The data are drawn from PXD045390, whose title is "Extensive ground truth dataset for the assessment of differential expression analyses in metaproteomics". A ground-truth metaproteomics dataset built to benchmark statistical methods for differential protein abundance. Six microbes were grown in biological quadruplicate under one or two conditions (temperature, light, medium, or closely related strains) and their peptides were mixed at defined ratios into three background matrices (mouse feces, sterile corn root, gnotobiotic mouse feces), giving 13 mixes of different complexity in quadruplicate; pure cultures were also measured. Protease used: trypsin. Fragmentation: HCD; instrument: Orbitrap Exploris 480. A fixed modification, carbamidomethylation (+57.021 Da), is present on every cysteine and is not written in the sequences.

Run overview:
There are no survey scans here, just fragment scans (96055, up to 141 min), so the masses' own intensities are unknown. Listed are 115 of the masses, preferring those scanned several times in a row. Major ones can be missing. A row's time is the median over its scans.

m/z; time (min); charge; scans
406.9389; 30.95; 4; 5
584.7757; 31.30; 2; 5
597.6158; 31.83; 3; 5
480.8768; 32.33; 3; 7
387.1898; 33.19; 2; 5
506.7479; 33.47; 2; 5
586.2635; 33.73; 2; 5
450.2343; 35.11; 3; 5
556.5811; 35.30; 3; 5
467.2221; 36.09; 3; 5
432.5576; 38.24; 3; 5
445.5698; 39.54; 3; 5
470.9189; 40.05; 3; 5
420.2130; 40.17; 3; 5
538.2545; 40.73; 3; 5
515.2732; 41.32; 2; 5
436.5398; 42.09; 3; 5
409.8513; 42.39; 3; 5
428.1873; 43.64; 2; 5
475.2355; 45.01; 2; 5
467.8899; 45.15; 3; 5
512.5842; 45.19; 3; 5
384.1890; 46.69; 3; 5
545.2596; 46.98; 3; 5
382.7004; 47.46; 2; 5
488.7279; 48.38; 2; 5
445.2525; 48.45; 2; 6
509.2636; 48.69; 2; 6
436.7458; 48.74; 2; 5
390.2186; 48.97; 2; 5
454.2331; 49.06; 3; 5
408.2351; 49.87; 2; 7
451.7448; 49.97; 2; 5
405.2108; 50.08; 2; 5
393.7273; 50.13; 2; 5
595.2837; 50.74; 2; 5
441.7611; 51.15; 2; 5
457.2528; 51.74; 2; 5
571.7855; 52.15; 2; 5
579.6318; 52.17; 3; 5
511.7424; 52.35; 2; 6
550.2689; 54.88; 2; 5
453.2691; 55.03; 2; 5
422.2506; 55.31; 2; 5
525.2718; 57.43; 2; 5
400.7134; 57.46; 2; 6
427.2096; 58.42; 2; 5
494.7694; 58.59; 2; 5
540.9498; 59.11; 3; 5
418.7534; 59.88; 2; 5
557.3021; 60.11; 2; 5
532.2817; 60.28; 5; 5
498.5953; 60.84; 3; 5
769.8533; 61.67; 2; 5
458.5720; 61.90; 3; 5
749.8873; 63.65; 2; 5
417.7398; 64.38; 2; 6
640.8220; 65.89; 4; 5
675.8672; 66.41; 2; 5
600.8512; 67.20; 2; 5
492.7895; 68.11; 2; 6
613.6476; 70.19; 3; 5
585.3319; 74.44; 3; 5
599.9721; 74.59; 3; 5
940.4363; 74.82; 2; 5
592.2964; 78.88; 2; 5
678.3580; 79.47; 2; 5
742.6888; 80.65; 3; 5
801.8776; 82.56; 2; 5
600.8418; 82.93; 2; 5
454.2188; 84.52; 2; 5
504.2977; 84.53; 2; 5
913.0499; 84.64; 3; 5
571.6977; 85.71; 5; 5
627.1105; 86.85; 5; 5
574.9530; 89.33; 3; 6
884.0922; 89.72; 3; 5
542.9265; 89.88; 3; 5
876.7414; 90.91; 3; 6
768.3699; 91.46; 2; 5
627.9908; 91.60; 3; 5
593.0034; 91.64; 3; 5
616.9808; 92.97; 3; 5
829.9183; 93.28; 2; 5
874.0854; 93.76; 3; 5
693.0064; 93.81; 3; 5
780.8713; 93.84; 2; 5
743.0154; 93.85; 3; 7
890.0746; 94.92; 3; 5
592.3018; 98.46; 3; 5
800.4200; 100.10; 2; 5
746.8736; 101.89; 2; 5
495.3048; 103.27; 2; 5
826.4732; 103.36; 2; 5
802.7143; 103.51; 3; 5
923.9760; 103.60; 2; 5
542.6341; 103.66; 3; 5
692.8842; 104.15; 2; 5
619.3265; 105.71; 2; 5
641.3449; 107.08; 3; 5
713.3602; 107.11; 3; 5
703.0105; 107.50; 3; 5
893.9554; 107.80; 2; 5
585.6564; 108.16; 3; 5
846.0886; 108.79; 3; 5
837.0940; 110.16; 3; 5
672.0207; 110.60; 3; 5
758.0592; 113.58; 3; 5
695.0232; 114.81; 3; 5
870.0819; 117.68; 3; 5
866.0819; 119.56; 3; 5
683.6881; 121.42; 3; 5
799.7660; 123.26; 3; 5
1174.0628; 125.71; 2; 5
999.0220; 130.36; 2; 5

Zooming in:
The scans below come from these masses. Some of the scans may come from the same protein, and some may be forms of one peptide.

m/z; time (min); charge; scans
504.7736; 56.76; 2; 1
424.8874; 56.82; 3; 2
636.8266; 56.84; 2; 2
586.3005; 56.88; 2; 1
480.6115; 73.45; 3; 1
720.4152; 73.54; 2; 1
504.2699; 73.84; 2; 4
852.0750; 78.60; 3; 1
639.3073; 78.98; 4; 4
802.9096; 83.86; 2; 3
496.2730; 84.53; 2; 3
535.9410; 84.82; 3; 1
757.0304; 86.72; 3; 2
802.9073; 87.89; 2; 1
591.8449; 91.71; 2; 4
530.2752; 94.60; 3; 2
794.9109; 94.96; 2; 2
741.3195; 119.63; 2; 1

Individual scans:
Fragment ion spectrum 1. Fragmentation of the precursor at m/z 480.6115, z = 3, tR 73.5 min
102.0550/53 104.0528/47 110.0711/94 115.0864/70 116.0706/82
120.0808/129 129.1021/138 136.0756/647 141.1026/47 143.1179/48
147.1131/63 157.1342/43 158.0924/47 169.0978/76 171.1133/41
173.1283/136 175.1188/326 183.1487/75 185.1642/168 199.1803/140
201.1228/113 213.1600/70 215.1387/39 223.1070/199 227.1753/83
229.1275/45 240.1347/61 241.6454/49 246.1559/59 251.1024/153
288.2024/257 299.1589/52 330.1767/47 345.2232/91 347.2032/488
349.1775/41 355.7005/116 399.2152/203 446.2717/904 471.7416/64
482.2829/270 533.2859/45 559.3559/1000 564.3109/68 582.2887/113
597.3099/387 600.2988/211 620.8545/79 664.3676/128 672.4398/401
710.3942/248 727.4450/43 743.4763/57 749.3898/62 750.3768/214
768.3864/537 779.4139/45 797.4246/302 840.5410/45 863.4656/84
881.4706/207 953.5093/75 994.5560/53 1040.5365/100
Fragment assignments:
- a1, 102.0550
- int. PA-CO, 141.1026
- y1-NH3, 158.0924
- int. PA, 169.0978
- int. VT-CO, 173.1283
- y1, 175.1188
- int. LV-CO, 185.1642
- int. IL-CO, 199.1803
- int. VT, 201.1228
- int. LV, 213.1600
- int. IL, 227.1753
- y2-NH3, 229.1275
- b2-H2O, 240.1347
- y2, 246.1559
- y3-NH3, 330.1767
- y3, 347.2032
- b6++, 349.1775
- y4, 446.2717
- y5, 559.3559
- b5-H2O, 582.2887
- b5, 600.2988
- y6, 672.4398
- y7, 743.4763
- b7-H2O, 750.3768
- b7, 768.3864
- b8-H2O, 863.4656
- b8, 881.4706
- b9, 994.5560
Ranked matches:
* EKNIDPAILVTAR (high, 99%)

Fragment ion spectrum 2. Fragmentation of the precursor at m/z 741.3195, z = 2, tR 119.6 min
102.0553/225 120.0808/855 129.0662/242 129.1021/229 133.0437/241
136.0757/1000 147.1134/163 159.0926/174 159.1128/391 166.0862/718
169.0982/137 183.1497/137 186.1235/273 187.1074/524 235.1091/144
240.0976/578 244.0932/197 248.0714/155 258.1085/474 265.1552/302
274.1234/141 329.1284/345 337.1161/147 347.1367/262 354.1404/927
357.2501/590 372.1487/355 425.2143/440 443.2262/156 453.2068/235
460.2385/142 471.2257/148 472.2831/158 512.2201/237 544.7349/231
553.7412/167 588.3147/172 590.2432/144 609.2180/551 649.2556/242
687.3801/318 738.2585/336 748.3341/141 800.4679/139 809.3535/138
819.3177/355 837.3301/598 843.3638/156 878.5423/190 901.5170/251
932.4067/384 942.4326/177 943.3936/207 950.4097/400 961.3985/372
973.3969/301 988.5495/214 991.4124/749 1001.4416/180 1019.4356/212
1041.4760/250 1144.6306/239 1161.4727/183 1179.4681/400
Fragment assignments: none
Ranked matches: no reliable match

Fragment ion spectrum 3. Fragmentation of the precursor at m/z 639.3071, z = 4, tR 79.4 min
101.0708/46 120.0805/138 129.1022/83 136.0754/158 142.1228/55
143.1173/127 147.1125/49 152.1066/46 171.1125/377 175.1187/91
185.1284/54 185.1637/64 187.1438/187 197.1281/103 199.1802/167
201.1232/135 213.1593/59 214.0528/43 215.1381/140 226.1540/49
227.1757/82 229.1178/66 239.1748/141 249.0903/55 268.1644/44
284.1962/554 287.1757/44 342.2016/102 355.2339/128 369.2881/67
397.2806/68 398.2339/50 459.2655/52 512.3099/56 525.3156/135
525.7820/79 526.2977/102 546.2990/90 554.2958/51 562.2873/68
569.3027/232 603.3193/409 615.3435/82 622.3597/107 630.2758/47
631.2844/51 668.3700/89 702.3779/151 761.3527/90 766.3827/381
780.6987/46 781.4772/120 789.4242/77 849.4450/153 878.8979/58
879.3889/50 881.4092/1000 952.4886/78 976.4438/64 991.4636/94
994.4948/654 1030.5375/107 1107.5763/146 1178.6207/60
Fragment assignments:
- imm. F, 120.0805
- y1, 175.1187
- a2, 187.1438
- b2-H2O, 197.1281
- b2, 215.1381
- b3-H2O, 268.1644
- y4++, 287.1757
- y20+++, 780.6987
- y14++, 878.8979
- y16++, 991.4636
Ranked matches:
* LTATDAPKFEDNEATFDDLRER (low, 60%)
* something unlisted (low, 40%)

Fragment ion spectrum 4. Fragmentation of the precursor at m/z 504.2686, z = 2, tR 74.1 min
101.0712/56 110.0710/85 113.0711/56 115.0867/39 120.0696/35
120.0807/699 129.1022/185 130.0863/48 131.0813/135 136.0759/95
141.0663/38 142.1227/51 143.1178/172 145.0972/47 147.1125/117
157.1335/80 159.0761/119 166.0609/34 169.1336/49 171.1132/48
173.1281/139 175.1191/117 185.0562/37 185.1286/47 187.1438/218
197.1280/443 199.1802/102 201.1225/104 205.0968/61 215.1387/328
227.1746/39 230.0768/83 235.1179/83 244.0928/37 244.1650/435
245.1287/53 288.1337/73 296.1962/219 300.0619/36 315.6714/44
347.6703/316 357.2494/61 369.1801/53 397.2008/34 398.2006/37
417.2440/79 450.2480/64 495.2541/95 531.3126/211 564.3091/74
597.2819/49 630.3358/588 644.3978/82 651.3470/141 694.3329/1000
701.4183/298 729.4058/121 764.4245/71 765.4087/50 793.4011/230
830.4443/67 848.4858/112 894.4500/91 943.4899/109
Fragment assignments:
- imm. Q, 101.0712
- imm. F, 120.0807
- int. TV-CO, 173.1281
- y1, 175.1191
- a2, 187.1438
- b2-H2O, 197.1280
- int. TV, 201.1225
- b2, 215.1387
- b3-H2O, 296.1962
- y5-CH4SO++, 315.6714
- y5++, 347.6703
- y6++, 397.2008
- y3, 450.2480
- y4, 597.2819
- y5-CH4SO, 630.3358
- y5, 694.3329
- y6-CH4SO, 729.4058
- y6, 793.4011
- y7, 894.4500
Ranked matches:
* LTVPM[Oxidation]FQR (high, 99%)

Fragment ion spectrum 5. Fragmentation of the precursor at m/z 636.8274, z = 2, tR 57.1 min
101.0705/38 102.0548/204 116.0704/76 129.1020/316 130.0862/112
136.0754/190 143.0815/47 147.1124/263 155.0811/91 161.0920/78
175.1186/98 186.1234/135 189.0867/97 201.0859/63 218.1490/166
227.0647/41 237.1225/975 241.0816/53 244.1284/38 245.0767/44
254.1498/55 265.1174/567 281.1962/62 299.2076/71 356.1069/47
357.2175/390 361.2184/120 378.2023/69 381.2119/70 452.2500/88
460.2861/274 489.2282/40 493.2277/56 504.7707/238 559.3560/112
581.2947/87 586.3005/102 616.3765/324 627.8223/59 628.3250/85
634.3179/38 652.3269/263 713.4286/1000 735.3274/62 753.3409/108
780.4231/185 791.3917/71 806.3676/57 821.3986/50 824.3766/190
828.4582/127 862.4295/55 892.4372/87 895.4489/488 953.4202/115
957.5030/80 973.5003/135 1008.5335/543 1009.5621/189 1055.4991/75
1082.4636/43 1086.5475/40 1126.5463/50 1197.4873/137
Fragment assignments:
- imm. E, 102.0548
- y1-H2O, 129.1020
- y1-NH3, 130.0862
- imm. Y, 136.0754
- y1, 147.1124
- int. AE, 201.0859
- y2, 218.1490
- a2, 237.1225
- int. DK, 244.1284
- b2, 265.1174
- b3, 378.2023
- y3, 381.2119
- y4, 452.2500
- b4, 493.2277
- y9++, 504.7707
- y5, 581.2947
- y10++, 586.3005
- parent-H2O++, 627.8223
- parent-H2O++ 13C, 628.3250
- y6-H2O, 634.3179
- y6, 652.3269
- y7, 780.4231
- b7, 821.3986
- b8, 892.4372
- y8, 895.4489
- y9, 1008.5335
- b9, 1055.4991
- b10, 1126.5463
Ranked matches:
* TYLDKAEAYAK (high, 99%)
Probable co-eluting peptide: STGKDYTAEEDPGVVSVR/3 at m/z 637.30, with y1 175.1186, b2 189.0867, y3 361.2184, y4 460.2861, b5 489.2282, y5 559.3560, y6 616.3765, y7 713.4286, b7 753.3409, b8 824.3766, y8 828.4582, b9 953.4202, y9 957.5030, b10 1082.4636, b11 1197.4873

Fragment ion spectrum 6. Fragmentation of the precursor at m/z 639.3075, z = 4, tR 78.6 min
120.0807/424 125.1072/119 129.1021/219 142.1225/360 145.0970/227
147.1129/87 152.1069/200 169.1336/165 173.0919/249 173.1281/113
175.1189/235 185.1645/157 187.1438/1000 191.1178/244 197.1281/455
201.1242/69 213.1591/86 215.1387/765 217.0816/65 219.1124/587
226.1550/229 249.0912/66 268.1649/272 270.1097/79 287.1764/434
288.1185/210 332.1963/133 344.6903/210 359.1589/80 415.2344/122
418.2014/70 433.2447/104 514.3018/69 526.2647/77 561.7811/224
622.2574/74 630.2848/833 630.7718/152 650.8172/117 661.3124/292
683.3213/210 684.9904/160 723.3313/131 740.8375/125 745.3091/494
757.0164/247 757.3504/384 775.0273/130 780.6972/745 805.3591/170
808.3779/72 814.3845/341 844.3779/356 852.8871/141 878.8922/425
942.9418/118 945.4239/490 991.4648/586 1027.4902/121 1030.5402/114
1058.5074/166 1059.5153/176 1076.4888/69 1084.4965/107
Fragment assignments:
- imm. F, 120.0807
- int. TA-CO, 145.0970
- int. TA, 173.0919
- y1, 175.1189
- a2, 187.1438
- b2-H2O, 197.1281
- b2, 215.1387
- int. TD, 217.0816
- int. PK, 226.1550
- b3-H2O, 268.1649
- int. ATD-H2O, 270.1097
- y4++, 287.1764
- int. ATD, 288.1185
- y5++, 344.6903
- int. ATDA, 359.1589
- y8++, 526.2647
- y9++, 561.7811
- y16+++, 661.3124
- y11++, 683.3213
- y17+++, 684.9904
- y18+++, 723.3313
- y12++, 740.8375
- y19+++, 757.0164
- y19+++ 13C, 757.3504
- y20+++, 780.6972
- y13++, 805.3591
- y21+++, 814.3845
- y14++, 878.8922
- y15++, 942.9418
- y16++, 991.4648
- y18++, 1084.4965
Ranked matches:
* LTATDAPKFEDNEATFDDLRER (high, 99%)
Probable co-eluting peptide: FALTVDPDNER/2 at m/z 638.81, with b2 219.1124, b3 332.1963, y3 418.2014, b4 433.2447, y5 630.2848, y6 745.3091, y7 844.3779, y8 945.4239, y9 1058.5074

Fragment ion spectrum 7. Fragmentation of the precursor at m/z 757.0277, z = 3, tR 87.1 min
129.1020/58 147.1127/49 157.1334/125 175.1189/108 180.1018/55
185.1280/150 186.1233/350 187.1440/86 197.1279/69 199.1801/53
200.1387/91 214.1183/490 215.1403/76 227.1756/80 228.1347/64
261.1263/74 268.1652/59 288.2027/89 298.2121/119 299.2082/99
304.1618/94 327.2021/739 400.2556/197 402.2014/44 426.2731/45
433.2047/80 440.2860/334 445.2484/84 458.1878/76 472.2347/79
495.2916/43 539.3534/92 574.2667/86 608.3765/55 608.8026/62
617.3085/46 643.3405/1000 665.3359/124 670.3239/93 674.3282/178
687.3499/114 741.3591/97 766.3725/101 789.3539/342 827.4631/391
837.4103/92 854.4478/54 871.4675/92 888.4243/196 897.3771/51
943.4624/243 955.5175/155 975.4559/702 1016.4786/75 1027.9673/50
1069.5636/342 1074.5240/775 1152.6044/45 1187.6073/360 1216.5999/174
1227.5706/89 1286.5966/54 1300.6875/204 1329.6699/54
Fragment assignments:
- y1, 175.1189
- a2, 187.1440
- b2-H2O, 197.1279
- b2, 215.1403
- b3-H2O, 268.1652
- y2, 288.2027
- y6, 766.3725
- y7, 837.4103
- y18++, 1027.9673
- b12-NH3, 1286.5966
Ranked matches:
* LTATDAPKFEDNEATFDDLR (fairly high, 90%)
Probable co-eluting peptide: NVLIVSVDGGCPGVK/2 at m/z 757.41, with y1 147.1127, b2 214.1183, b3 327.2021, y4 400.2556, b4 440.2860, b5 539.3534, y6 617.3085, y7 674.3282, y8 789.3539, y9 888.4243, y10 975.4559, y11 1074.5240, y12 1187.6073, y13 1300.6875

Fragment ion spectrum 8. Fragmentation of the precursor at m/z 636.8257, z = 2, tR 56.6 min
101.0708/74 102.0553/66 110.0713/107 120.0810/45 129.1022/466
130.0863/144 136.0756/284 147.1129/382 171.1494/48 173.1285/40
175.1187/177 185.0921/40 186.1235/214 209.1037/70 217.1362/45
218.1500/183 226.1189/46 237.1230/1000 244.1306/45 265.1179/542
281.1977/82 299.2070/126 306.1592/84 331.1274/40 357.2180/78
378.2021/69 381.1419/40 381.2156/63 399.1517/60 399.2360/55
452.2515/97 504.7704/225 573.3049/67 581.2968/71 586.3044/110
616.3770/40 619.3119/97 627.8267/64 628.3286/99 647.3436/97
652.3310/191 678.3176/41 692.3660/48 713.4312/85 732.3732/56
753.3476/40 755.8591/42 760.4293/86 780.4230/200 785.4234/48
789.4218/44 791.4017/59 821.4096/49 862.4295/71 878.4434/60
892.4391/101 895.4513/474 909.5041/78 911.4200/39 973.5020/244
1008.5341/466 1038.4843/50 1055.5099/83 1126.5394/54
Same precursor as scan 5 and at about the same time. Recurring here: that scan's y4, y5, y6, y7, y8, y9, y9++ and y10++.
Fragment assignments:
- imm. E, 102.0553
- y1-H2O, 129.1022
- y1-NH3, 130.0863
- imm. Y, 136.0756
- y1, 147.1129
- y2, 218.1500
- a2, 237.1230
- int. DK, 244.1306
- b2, 265.1179
- b3, 378.2021
- y3, 381.2156
- y4, 452.2515
- y9++, 504.7704
- y5, 581.2968
- y10++, 586.3044
- parent-H2O++, 627.8267
- y6, 652.3310
- b6, 692.3660
- y7, 780.4230
- b7, 821.4096
- b8, 892.4391
- y8, 895.4513
- y9, 1008.5341
- b9-NH3, 1038.4843
- b9, 1055.5099
- b10, 1126.5394
Ranked matches:
* TYLDKAEAYAK (high, 99%)

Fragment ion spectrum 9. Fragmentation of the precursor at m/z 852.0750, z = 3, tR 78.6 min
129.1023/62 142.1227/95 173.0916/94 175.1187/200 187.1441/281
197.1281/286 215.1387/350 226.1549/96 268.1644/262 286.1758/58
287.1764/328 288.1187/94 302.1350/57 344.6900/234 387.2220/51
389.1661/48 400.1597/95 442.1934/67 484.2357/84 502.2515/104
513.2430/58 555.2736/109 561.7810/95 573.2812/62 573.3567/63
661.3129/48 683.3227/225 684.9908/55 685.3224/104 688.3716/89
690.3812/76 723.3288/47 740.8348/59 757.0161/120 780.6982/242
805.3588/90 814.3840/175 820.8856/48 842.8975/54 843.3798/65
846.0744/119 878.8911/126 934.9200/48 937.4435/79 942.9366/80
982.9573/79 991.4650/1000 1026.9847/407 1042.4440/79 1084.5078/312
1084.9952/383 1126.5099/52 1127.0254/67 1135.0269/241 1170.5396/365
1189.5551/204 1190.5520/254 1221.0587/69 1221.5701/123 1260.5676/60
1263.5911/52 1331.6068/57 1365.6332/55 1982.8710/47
The same neutral mass as scan 6, at another charge and at about the same time. Recurring here: that scan's y12++, y13++, y14++, y15++, y16++, y18++, y19+++ and y20+++.
Fragment assignments:
- int. TA, 173.0916
- y1, 175.1187
- a2, 187.1441
- b2-H2O, 197.1281
- b2, 215.1387
- int. PK, 226.1549
- b3-H2O, 268.1644
- b3, 286.1758
- y4++, 287.1764
- int. ATD, 288.1187
- int. EAT, 302.1350
- y5++, 344.6900
- b4, 387.2220
- int. TATD, 389.1661
- b5-H2O, 484.2357
- b5, 502.2515
- b6-H2O, 555.2736
- y9++, 561.7810
- b6, 573.2812
- y11++, 683.3227
- y5, 688.3716
- y12++, 740.8348
- y19+++, 757.0161
- y20+++, 780.6982
- y13++, 805.3588
- parent-H2O+++, 846.0744
- y14++, 878.8911
- y15++, 942.9366
- y16-NH3++, 982.9573
- y16++, 991.4650
- y17++, 1026.9847
- y18++, 1084.5078
- y19-NH3++, 1126.5099
- y19++, 1135.0269
- y20++, 1170.5396
- b21++, 1190.5520
- y21++, 1221.0587
- y21++ 13C, 1221.5701
- y11, 1365.6332
Ranked matches:
* LTATDAPKFEDNEATFDDLRER (high, 99%)

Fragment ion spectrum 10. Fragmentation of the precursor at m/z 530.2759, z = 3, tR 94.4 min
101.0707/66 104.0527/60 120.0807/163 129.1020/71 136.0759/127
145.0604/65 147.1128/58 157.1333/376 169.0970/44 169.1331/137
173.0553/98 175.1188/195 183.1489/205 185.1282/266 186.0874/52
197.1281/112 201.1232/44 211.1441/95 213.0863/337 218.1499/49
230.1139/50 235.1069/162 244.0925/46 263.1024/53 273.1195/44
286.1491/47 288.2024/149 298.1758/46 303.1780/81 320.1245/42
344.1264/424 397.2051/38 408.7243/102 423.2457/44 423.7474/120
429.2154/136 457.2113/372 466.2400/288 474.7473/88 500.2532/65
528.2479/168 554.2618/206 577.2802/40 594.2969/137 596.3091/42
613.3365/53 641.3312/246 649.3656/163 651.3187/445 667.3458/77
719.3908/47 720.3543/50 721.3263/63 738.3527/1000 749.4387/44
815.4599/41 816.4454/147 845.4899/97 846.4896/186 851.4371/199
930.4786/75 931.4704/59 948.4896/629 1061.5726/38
Fragment assignments:
- imm. Q, 101.0707
- imm. M, 104.0527
- imm. Y, 136.0759
- int. SG, 145.0604
- a2, 157.1333
- int. AP, 169.0970
- y1, 175.1188
- int. LP-CO, 183.1489
- b2, 185.1282
- int. GQ, 186.0874
- int. LS, 201.1232
- int. LP, 211.1441
- int. PD, 213.0863
- int. SGQ, 273.1195
- y2-NH3, 286.1491
- int. PLS, 298.1758
- y2, 303.1780
- int. PDM, 344.1264
- b4, 397.2051
- int. PDML, 457.2113
- y3, 466.2400
- y8++, 474.7473
- a5, 500.2532
- b5, 528.2479
- int. PDMLP, 554.2618
- y4, 594.2969
- a6, 613.3365
- b6, 641.3312
- y5, 651.3187
- int. PDMLPL, 667.3458
- y6-NH3, 721.3263
- y6, 738.3527
- y7, 851.4371
- y8-H2O, 930.4786
- y8-NH3, 931.4704
- y8, 948.4896
- y9, 1061.5726
Ranked matches:
* LAPDMLPLSGQYQR (high, 99%)

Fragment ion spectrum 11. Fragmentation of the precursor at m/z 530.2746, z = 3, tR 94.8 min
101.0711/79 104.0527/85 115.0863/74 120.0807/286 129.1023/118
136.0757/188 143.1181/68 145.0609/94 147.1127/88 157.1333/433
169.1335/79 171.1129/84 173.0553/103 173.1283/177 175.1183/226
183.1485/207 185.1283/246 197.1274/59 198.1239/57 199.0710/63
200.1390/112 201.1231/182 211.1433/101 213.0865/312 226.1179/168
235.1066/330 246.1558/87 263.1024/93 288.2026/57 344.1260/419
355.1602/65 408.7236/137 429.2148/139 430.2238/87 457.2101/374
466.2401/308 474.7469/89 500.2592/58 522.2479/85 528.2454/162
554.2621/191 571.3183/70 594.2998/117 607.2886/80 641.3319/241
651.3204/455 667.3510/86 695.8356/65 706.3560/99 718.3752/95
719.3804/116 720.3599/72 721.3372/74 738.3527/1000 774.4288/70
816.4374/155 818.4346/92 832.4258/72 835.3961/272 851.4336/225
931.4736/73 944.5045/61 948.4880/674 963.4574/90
The same precursor as scan 10 and at about the same time. The peaks in common include scan 10's y1, y3, y4, y5, y6, y7, y8 and y8++.
Fragment assignments:
- imm. Q, 101.0711
- imm. M, 104.0527
- imm. Y, 136.0757
- int. SG, 145.0609
- a2, 157.1333
- int. LS-CO, 173.1283
- y1, 175.1183
- int. LP-CO, 183.1485
- b2, 185.1283
- int. LS, 201.1231
- int. LP, 211.1433
- int. PD, 213.0865
- int. PDM, 344.1260
- int. PDML, 457.2101
- y3, 466.2401
- y8++, 474.7469
- b5, 528.2454
- int. PDMLP, 554.2621
- y4, 594.2998
- b6, 641.3319
- y5, 651.3204
- int. PDMLPL, 667.3510
- y6, 738.3527
- y7, 851.4336
- y8, 948.4880
Ranked matches:
* LAPDMLPLSGQYQR (high, 99%)

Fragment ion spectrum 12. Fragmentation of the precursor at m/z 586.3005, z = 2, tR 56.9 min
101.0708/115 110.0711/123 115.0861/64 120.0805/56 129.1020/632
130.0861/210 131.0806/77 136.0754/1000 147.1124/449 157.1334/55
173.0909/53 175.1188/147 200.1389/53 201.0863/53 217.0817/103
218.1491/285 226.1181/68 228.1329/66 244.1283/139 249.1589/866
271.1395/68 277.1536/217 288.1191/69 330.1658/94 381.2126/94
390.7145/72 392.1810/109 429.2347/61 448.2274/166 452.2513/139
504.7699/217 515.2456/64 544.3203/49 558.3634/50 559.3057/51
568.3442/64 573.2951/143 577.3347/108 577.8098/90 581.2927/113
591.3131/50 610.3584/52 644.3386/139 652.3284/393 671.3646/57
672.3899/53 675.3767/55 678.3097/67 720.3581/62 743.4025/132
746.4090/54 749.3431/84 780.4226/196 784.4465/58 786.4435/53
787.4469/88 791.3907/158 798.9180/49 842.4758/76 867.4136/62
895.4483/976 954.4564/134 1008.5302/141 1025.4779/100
Against scan 8, the neutral mass is about 101.05 Da lighter. Recurring here: scan 8's y3, y4, y5, y6, y7, y8, y9 and y9++. Moved by the same mass: scan 8's b3 to 277.1536 (b2 here), b6 to 591.3131 (b5 here), b7 to 720.3581 (b6 here), b8 to 791.3907 (b7 here), b9 to 954.4564 (b8 here).
Fragment assignments:
- y1-H2O, 129.1020
- y1-NH3, 130.0861
- imm. Y, 136.0754
- y1, 147.1124
- int. AE-CO, 173.0909
- y2-H2O, 200.1389
- int. AE, 201.0863
- y2, 218.1491
- int. DK, 244.1283
- a2, 249.1589
- b2, 277.1536
- y3, 381.2126
- y7++, 390.7145
- b3, 392.1810
- y8++, 448.2274
- y4, 452.2513
- y9++, 504.7699
- y5, 581.2927
- b5, 591.3131
- y6, 652.3284
- b6, 720.3581
- y7, 780.4226
- b7, 791.3907
- y8, 895.4483
- b8, 954.4564
- y9, 1008.5302
Ranked matches:
* YLDKAEAYAK (high, 99%)

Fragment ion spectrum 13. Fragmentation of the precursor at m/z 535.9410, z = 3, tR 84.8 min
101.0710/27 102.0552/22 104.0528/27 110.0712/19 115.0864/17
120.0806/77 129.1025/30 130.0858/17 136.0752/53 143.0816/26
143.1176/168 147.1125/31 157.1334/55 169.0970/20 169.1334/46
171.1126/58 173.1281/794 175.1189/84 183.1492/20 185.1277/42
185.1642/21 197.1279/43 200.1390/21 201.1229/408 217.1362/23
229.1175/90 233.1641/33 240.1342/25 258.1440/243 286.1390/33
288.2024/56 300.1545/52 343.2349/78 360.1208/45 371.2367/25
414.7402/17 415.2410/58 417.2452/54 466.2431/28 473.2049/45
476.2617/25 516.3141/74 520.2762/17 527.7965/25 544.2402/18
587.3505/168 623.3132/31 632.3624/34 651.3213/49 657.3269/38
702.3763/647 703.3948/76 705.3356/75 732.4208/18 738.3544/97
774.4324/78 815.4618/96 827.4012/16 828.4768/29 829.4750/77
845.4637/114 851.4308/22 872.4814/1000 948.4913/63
Fragment assignments:
- imm. Q, 101.0710
- imm. M, 104.0528
- imm. Y, 136.0752
- a2, 157.1334
- y1, 175.1189
- b2, 185.1277
- y3, 466.2431
- b5, 544.2402
- y5, 651.3213
- b6, 657.3269
- y6, 738.3544
- y7, 851.4308
- y8, 948.4913
Ranked matches:
* LAPDM[Oxidation]LPLSGQYQR with an M+1 precursor (fairly high, 85%)
* something unlisted (very low, 15%)

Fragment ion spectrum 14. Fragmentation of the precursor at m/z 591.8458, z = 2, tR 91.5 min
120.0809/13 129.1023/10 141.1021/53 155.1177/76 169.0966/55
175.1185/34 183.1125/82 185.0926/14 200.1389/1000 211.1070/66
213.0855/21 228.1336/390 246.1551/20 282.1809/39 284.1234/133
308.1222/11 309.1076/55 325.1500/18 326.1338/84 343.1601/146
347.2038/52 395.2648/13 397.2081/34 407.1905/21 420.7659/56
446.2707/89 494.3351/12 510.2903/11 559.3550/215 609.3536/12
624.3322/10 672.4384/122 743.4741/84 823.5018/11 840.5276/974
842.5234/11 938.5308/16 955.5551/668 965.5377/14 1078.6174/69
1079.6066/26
Compared with scan 1, the neutral mass is about 257.14 Da lighter. Recurring here: that scan's y1, y2, y3, y4, y5, y6 and y7. Shifted by that mass: scan 1's b5 to 343.1601 (b3 here), b8 to 624.3322 (b6 here).
Fragment assignments:
- int. PA-CO, 141.1021
- int. PA, 169.0966
- y1, 175.1185
- int. DP-CO, 185.0926
- a2, 200.1389
- b2-NH3, 211.1070
- int. DP, 213.0855
- b2, 228.1336
- y2, 246.1551
- int. PAI, 282.1809
- int. DPA, 284.1234
- b3-H2O, 325.1500
- b3-NH3, 326.1338
- b3, 343.1601
- y3, 347.2038
- int. PAIL, 395.2648
- int. IDPA, 397.2081
- y8++, 420.7659
- y4, 446.2707
- int. PAILV, 494.3351
- y5, 559.3550
- b6, 624.3322
- y6, 672.4384
- y7, 743.4741
- y8-NH3, 823.5018
- y8, 840.5276
- y9-NH3, 938.5308
- y9, 955.5551
Ranked matches:
* NIDPAILVTAR (high, 99%)

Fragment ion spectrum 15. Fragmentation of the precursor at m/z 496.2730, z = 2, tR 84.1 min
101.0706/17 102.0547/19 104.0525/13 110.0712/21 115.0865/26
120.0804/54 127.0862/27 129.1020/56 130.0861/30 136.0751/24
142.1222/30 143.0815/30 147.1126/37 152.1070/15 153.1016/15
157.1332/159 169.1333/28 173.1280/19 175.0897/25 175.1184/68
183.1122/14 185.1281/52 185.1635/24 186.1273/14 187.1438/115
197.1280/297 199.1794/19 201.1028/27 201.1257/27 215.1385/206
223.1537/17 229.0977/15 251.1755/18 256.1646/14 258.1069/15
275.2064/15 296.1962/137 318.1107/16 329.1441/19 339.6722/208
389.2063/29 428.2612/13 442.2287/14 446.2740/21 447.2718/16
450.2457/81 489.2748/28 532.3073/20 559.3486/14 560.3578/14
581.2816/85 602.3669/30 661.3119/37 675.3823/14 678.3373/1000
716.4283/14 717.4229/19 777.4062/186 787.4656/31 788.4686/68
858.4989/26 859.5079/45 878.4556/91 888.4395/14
Compared with scan 4, this peptide measures about 15.99 Da lighter. The peaks in common include that scan's b2, y1 and y3. Moved by the same mass, divided by the ion's charge: that scan's y4 to 581.2816, y5 to 678.3373, y5++ to 339.6722, y6 to 777.4062, y6++ to 389.2063.
Fragment assignments:
- imm. Q, 101.0706
- imm. M, 104.0525
- imm. F, 120.0804
- y1, 175.1184
- a2, 187.1438
- b2-H2O, 197.1280
- b2, 215.1385
- int. PM, 229.0977
- b3-H2O, 296.1962
- y5++, 339.6722
- y6++, 389.2063
- y3, 450.2457
- y4, 581.2816
- y5-NH3, 661.3119
- y5, 678.3373
- y6, 777.4062
- y7, 878.4556
Ranked matches:
* LTVPMFQR (high, 99%)
Probable co-eluting peptide: AIAAADLAAAIAADKK/3 at m/z 495.29, with y1 147.1126, b2 185.1281, b3 256.1646, y2 275.2064, y5 532.3073, y7 716.4283, y8 787.4656, y9 858.4989

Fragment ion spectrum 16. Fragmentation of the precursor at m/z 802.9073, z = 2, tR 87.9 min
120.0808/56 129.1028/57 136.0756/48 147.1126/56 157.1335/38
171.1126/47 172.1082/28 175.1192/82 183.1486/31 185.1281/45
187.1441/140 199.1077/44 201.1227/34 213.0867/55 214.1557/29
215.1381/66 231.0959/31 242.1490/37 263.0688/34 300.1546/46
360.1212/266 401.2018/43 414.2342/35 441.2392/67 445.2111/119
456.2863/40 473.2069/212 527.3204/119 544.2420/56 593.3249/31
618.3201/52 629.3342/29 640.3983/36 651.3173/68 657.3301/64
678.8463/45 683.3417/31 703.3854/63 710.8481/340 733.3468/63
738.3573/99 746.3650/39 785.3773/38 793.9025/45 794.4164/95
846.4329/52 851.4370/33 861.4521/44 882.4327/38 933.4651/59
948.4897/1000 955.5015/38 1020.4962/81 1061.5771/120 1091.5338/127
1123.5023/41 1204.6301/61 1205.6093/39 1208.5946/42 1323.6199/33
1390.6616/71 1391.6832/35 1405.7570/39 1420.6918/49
Compared with scan 10, this peptide measures about 15.99 Da heavier. Shared peaks include that scan's b2, y1, y5, y6, y7, y8 and y9. Shifted by that mass: that scan's b5 to 544.2420, b6 to 657.3301.
Fragment assignments:
- imm. Y, 136.0756
- a2, 157.1335
- y1, 175.1192
- b2, 185.1281
- int. LS, 201.1227
- int. PD, 213.0867
- int. DM[Oxidation], 263.0688
- int. PDM[Oxidation], 360.1212
- int. PDM[Oxidation]L, 473.2069
- b5, 544.2420
- b6-CH4SO, 593.3249
- a6, 629.3342
- y5, 651.3173
- b6, 657.3301
- y12-CH4SO++, 678.8463
- int. PDM[Oxidation]LPL, 683.3417
- y12++, 710.8481
- y6, 738.3573
- y13++, 746.3650
- parent-H2O++, 793.9025
- y7, 851.4370
- y8, 948.4897
- y9, 1061.5771
- y10, 1208.5946
- y11, 1323.6199
- y12, 1420.6918
Ranked matches:
* LAPDM[Oxidation]LPLSGQYQR (high, 99%)

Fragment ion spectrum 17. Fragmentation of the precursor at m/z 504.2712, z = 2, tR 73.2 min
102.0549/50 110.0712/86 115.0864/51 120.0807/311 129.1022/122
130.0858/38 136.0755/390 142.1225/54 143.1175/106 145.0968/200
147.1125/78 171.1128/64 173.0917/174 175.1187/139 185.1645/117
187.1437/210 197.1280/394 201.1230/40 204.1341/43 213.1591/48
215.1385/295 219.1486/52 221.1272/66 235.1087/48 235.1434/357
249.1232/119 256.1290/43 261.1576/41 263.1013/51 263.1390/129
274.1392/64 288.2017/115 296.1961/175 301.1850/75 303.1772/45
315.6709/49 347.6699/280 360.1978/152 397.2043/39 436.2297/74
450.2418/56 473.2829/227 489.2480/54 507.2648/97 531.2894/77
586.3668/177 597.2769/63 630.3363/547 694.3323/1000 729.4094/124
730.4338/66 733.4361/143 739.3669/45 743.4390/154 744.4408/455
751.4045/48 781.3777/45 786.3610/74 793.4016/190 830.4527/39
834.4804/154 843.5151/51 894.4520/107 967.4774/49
The same precursor as scan 4. Recurring here: scan 4's y1, y3, y4, y5, y5++, y6, y6++ and y7.
Fragment assignments:
- imm. F, 120.0807
- y1, 175.1187
- a2, 187.1437
- b2-H2O, 197.1280
- b2, 215.1385
- b3-H2O, 296.1961
- y2, 303.1772
- y5-CH4SO++, 315.6709
- y5++, 347.6699
- y6++, 397.2043
- y3, 450.2418
- y4, 597.2769
- y5-CH4SO, 630.3363
- y5, 694.3323
- y6, 793.4016
- y7-CH4SO, 830.4527
- y7, 894.4520
Ranked matches:
* LTVPM[Oxidation]FQR (high, 99%)

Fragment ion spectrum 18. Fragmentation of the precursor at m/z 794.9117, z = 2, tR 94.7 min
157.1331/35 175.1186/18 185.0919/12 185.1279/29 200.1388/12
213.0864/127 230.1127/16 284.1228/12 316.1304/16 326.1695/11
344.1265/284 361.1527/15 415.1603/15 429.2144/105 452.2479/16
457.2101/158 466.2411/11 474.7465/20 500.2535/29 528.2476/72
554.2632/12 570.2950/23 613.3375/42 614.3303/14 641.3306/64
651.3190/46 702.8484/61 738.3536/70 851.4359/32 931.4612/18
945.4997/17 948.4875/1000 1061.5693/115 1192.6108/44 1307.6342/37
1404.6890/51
The same neutral mass as scan 10, in a different charge state and at about the same time. Shared peaks include scan 10's y1, y3, y5, y6, y7, y8, y8++ and y9.
Fragment assignments:
- a2, 157.1331
- y1, 175.1186
- int. PD-CO, 185.0919
- b2, 185.1279
- int. PD, 213.0864
- int. APD, 284.1228
- int. PDM, 344.1265
- int. APDM, 415.1603
- int. PDML, 457.2101
- y3, 466.2411
- y8++, 474.7465
- a5, 500.2535
- b5, 528.2476
- int. PDMLP, 554.2632
- a6, 613.3375
- b6, 641.3306
- y5, 651.3190
- y12++, 702.8484
- y6, 738.3536
- y7, 851.4359
- y8-NH3, 931.4612
- y8, 948.4875
- y9, 1061.5693
- y10, 1192.6108
- y11, 1307.6342
- y12, 1404.6890
Ranked matches:
* LAPDMLPLSGQYQR (high, 99%)

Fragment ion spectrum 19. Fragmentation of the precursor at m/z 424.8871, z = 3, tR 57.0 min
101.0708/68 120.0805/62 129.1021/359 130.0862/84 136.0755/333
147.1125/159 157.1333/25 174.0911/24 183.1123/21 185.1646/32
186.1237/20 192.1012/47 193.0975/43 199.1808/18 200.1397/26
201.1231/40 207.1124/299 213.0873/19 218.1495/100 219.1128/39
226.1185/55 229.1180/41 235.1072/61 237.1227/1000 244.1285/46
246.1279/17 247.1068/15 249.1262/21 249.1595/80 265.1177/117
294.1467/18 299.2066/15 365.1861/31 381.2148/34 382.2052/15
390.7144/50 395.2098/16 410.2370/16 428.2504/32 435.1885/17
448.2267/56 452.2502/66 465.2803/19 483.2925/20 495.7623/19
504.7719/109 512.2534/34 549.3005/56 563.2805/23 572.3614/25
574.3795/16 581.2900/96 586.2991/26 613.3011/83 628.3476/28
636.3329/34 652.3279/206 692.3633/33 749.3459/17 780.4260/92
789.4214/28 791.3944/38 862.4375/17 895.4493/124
Same neutral mass as scan 5, in a different charge state and at about the same time. Shared peaks include scan 5's y3, y4, y5, y6, y7, y8, y9++ and y10++.
Fragment assignments:
- y1-H2O, 129.1021
- y1-NH3, 130.0862
- imm. Y, 136.0755
- y1, 147.1125
- y2-H2O, 200.1397
- y2-NH3, 201.1231
- int. AY-CO, 207.1124
- y2, 218.1495
- int. LD, 229.1180
- int. AY, 235.1072
- a2, 237.1227
- int. DK, 244.1285
- b2-H2O, 247.1068
- b2, 265.1177
- y3, 381.2148
- y7-NH3++, 382.2052
- y7++, 390.7144
- int. LDKA, 428.2504
- int. AEAY, 435.1885
- y8++, 448.2267
- y4, 452.2502
- y9-H2O++, 495.7623
- y9++, 504.7719
- y5-H2O, 563.2805
- y5, 581.2900
- y10++, 586.2991
- y6, 652.3279
- b6, 692.3633
- y7, 780.4260
- y8, 895.4493
Ranked matches:
* TYLDKAEAYAK (high, 99%)

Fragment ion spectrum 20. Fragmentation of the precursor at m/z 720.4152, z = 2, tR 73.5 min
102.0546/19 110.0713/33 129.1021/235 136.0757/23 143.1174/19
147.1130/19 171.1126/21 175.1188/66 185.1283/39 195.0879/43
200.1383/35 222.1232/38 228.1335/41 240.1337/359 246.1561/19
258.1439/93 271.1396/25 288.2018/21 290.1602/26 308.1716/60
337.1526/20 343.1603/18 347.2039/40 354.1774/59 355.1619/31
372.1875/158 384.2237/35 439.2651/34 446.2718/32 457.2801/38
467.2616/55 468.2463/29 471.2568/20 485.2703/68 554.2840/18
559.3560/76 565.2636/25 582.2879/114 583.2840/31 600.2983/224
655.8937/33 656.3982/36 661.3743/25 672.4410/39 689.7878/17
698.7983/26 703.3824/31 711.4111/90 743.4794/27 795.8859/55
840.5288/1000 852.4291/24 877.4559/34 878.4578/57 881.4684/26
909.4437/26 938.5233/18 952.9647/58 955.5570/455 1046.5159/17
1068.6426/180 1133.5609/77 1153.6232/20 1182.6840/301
Same neutral mass as scan 1, in a different charge state and at about the same time. Shared peaks include scan 1's b8, y1, y2, y3, y4, y5, y6 and y7.
Fragment assignments:
- a1, 102.0546
- y1, 175.1188
- int. AI, 185.1283
- int. NI-CO, 200.1383
- int. NI, 228.1335
- b2-H2O, 240.1337
- y2, 246.1561
- b2, 258.1439
- int. NID, 343.1603
- y3, 347.2039
- b3-H2O, 354.1774
- b3-NH3, 355.1619
- b3, 372.1875
- y4, 446.2718
- a4, 457.2801
- b4-H2O, 467.2616
- b4-NH3, 468.2463
- int. KNID, 471.2568
- b4, 485.2703
- y5, 559.3560
- b5-H2O, 582.2879
- b5, 600.2983
- y12++, 655.8937
- y12++ 13C, 656.3982
- y6, 672.4410
- parent-H2O++, 711.4111
- y7, 743.4794
- y8, 840.5288
- b8, 881.4684
- y9-NH3, 938.5233
- y9, 955.5570
- y10, 1068.6426
- y11, 1182.6840
Ranked matches:
* EKNIDPAILVTAR (high, 99%)

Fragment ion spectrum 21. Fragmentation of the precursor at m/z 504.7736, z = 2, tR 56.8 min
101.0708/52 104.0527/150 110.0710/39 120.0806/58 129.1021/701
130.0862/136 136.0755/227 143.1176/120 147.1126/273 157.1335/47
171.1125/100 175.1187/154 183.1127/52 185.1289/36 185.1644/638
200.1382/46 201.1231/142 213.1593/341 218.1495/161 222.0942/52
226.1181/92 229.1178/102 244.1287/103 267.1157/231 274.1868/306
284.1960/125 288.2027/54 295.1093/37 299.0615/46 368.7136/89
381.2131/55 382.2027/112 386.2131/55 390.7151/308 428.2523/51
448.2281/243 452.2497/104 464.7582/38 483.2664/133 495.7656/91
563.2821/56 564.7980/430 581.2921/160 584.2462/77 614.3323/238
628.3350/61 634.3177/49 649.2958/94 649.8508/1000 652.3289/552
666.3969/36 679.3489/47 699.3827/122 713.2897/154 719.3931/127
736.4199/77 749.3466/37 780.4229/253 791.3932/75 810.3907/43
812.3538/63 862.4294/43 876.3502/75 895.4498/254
Against scan 12, the neutral mass is about 163.05 Da lighter. The peaks in common include scan 12's y3, y4, y5, y6, y7, y7++, y8 and y8++. Shifted by that mass: scan 12's b5 to 428.2523 (b4 here), b7 to 628.3350 (b6 here), b8 to 791.3932 (b7 here).
Fragment assignments:
- y1-H2O, 129.1021
- y1-NH3, 130.0862
- imm. Y, 136.0755
- y1, 147.1126
- y2-H2O, 200.1382
- a2, 201.1231
- y2, 218.1495
- b2, 229.1178
- y3, 381.2131
- y7-NH3++, 382.2027
- y7++, 390.7151
- b4, 428.2523
- y8++, 448.2281
- y4, 452.2497
- parent-H2O++, 495.7656
- y5-H2O, 563.2821
- y5, 581.2921
- b6, 628.3350
- y6-H2O, 634.3177
- y6, 652.3289
- y7, 780.4229
- b7, 791.3932
- b8, 862.4294
- y8, 895.4498
Ranked matches:
* LDKAEAYAK (high, 99%)

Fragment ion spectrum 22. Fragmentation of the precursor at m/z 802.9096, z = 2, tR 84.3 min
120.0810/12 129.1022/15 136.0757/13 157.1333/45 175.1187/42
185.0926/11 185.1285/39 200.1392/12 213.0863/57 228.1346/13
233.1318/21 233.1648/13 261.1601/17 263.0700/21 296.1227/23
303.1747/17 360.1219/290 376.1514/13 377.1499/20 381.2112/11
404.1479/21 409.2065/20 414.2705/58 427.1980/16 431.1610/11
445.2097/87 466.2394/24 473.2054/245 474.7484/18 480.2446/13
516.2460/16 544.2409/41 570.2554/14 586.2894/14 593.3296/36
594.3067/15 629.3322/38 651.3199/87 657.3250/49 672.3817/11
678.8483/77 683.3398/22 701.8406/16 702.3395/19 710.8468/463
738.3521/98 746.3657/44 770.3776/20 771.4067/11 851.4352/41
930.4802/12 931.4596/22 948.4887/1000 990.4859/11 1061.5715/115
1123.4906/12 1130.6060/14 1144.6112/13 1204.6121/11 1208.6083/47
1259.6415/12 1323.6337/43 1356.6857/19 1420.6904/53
The same precursor as scan 16, but 4 min earlier. The peaks in common include that scan's y7, y8, y9, y10, y11, y12, y12++ and y13++.
Fragment assignments:
- imm. Y, 136.0757
- a2, 157.1333
- y1, 175.1187
- int. PD-CO, 185.0926
- b2, 185.1285
- int. PD, 213.0863
- int. DM[Oxidation], 263.0700
- y2, 303.1747
- int. PDM[Oxidation], 360.1219
- int. DM[Oxidation]L, 376.1514
- int. APDM[Oxidation], 431.1610
- y3, 466.2394
- int. PDM[Oxidation]L, 473.2054
- y8++, 474.7484
- b5-CH4SO, 480.2446
- a5, 516.2460
- b5, 544.2409
- int. PDM[Oxidation]LP, 570.2554
- b6-CH4SO, 593.3296
- a6, 629.3322
- y5, 651.3199
- b6, 657.3250
- y12-CH4SO++, 678.8483
- int. PDM[Oxidation]LPL, 683.3398
- y12-H2O++, 701.8406
- y12-NH3++, 702.3395
- y12++, 710.8468
- y6, 738.3521
- y13++, 746.3657
- y7, 851.4352
- y8-H2O, 930.4802
- y8-NH3, 931.4596
- y8, 948.4887
- y9, 1061.5715
- y10-CH4SO, 1144.6112
- y10, 1208.6083
- y11-CH4SO, 1259.6415
- y11, 1323.6337
- y12-CH4SO, 1356.6857
- y12, 1420.6904
Ranked matches:
* LAPDM[Oxidation]LPLSGQYQR (high, 99%)

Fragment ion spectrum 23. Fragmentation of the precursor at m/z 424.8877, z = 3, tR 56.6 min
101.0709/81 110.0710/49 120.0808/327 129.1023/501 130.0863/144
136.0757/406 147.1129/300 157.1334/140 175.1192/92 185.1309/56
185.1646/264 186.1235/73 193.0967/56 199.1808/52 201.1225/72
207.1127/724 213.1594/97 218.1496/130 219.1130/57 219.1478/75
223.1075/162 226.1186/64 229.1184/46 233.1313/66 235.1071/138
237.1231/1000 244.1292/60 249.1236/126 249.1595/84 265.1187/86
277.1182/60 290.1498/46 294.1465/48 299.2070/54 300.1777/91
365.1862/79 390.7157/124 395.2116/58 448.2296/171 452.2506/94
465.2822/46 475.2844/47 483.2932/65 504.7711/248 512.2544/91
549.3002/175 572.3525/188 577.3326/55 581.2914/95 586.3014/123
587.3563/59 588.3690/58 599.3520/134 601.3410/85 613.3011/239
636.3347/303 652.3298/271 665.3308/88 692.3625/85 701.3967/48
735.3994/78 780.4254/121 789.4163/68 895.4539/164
Same neutral mass as scan 5, at another charge and at about the same time. Recurring here: scan 5's y2, y4, y5, y6, y7, y8, y9++ and y10++.
Fragment assignments:
- y1-H2O, 129.1023
- y1-NH3, 130.0863
- imm. Y, 136.0757
- y1, 147.1129
- y2-NH3, 201.1225
- y2, 218.1496
- a2, 237.1231
- b2, 265.1187
- y7++, 390.7157
- y8++, 448.2296
- y4, 452.2506
- y9++, 504.7711
- y5, 581.2914
- y10++, 586.3014
- y6, 652.3298
- b6, 692.3625
- y7, 780.4254
- y8, 895.4539
Ranked matches:
* TYLDKAEAYAK (high, 99%)

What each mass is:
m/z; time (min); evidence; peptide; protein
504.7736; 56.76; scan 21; LDKAEAYAK; DUF1993 domain-containing protein (Q1MAA0)
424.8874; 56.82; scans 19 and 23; TYLDKAEAYAK; DUF1993 domain-containing protein (Q1MAA0)
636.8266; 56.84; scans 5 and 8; TYLDKAEAYAK; DUF1993 domain-containing protein (Q1MAA0)
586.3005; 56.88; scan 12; YLDKAEAYAK; DUF1993 domain-containing protein (Q1MAA0)
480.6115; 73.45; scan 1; EKNIDPAILVTAR; DUF1993 domain-containing protein (Q1MAA0)
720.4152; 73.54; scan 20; EKNIDPAILVTAR; DUF1993 domain-containing protein (Q1MAA0)
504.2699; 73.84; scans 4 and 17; LTVPM[Oxidation]FQR; DUF1993 domain-containing protein (Q1MAA0)
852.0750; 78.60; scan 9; LTATDAPKFEDNEATFDDLRER; DUF1993 domain-containing protein (Q1MAA0)
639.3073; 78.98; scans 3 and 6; LTATDAPKFEDNEATFDDLRER; DUF1993 domain-containing protein (Q1MAA0)
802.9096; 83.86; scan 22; LAPDM[Oxidation]LPLSGQYQR; DUF1993 domain-containing protein (Q1MAA0)
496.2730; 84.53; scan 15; LTVPMFQR; DUF1993 domain-containing protein (Q1MAA0)
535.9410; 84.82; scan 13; LAPDM[Oxidation]LPLSGQYQR with an M+1 precursor; DUF1993 domain-containing protein (Q1MAA0)
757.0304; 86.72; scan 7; LTATDAPKFEDNEATFDDLR; DUF1993 domain-containing protein (Q1MAA0)
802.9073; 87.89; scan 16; LAPDM[Oxidation]LPLSGQYQR; DUF1993 domain-containing protein (Q1MAA0)
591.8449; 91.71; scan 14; NIDPAILVTAR; DUF1993 domain-containing protein (Q1MAA0)
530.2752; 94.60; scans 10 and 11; LAPDMLPLSGQYQR; DUF1993 domain-containing protein (Q1MAA0)
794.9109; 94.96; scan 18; LAPDMLPLSGQYQR; DUF1993 domain-containing protein (Q1MAA0)
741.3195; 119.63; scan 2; unknown; -

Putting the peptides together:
- Scans 1, 4, 5, 6, 7, 8, 9, 10, 11, 12, 13, 14, 15, 16, 17, 18, 19, 20, 21, 22 and 23: 9 peptides of DUF1993 domain-containing protein (RL4656, Q1MAA0, Rhizobium johnstonii). These scans cover residues 8-15, 22-59 and 71-92 of its 165 residues. Scan 3 may belong here too.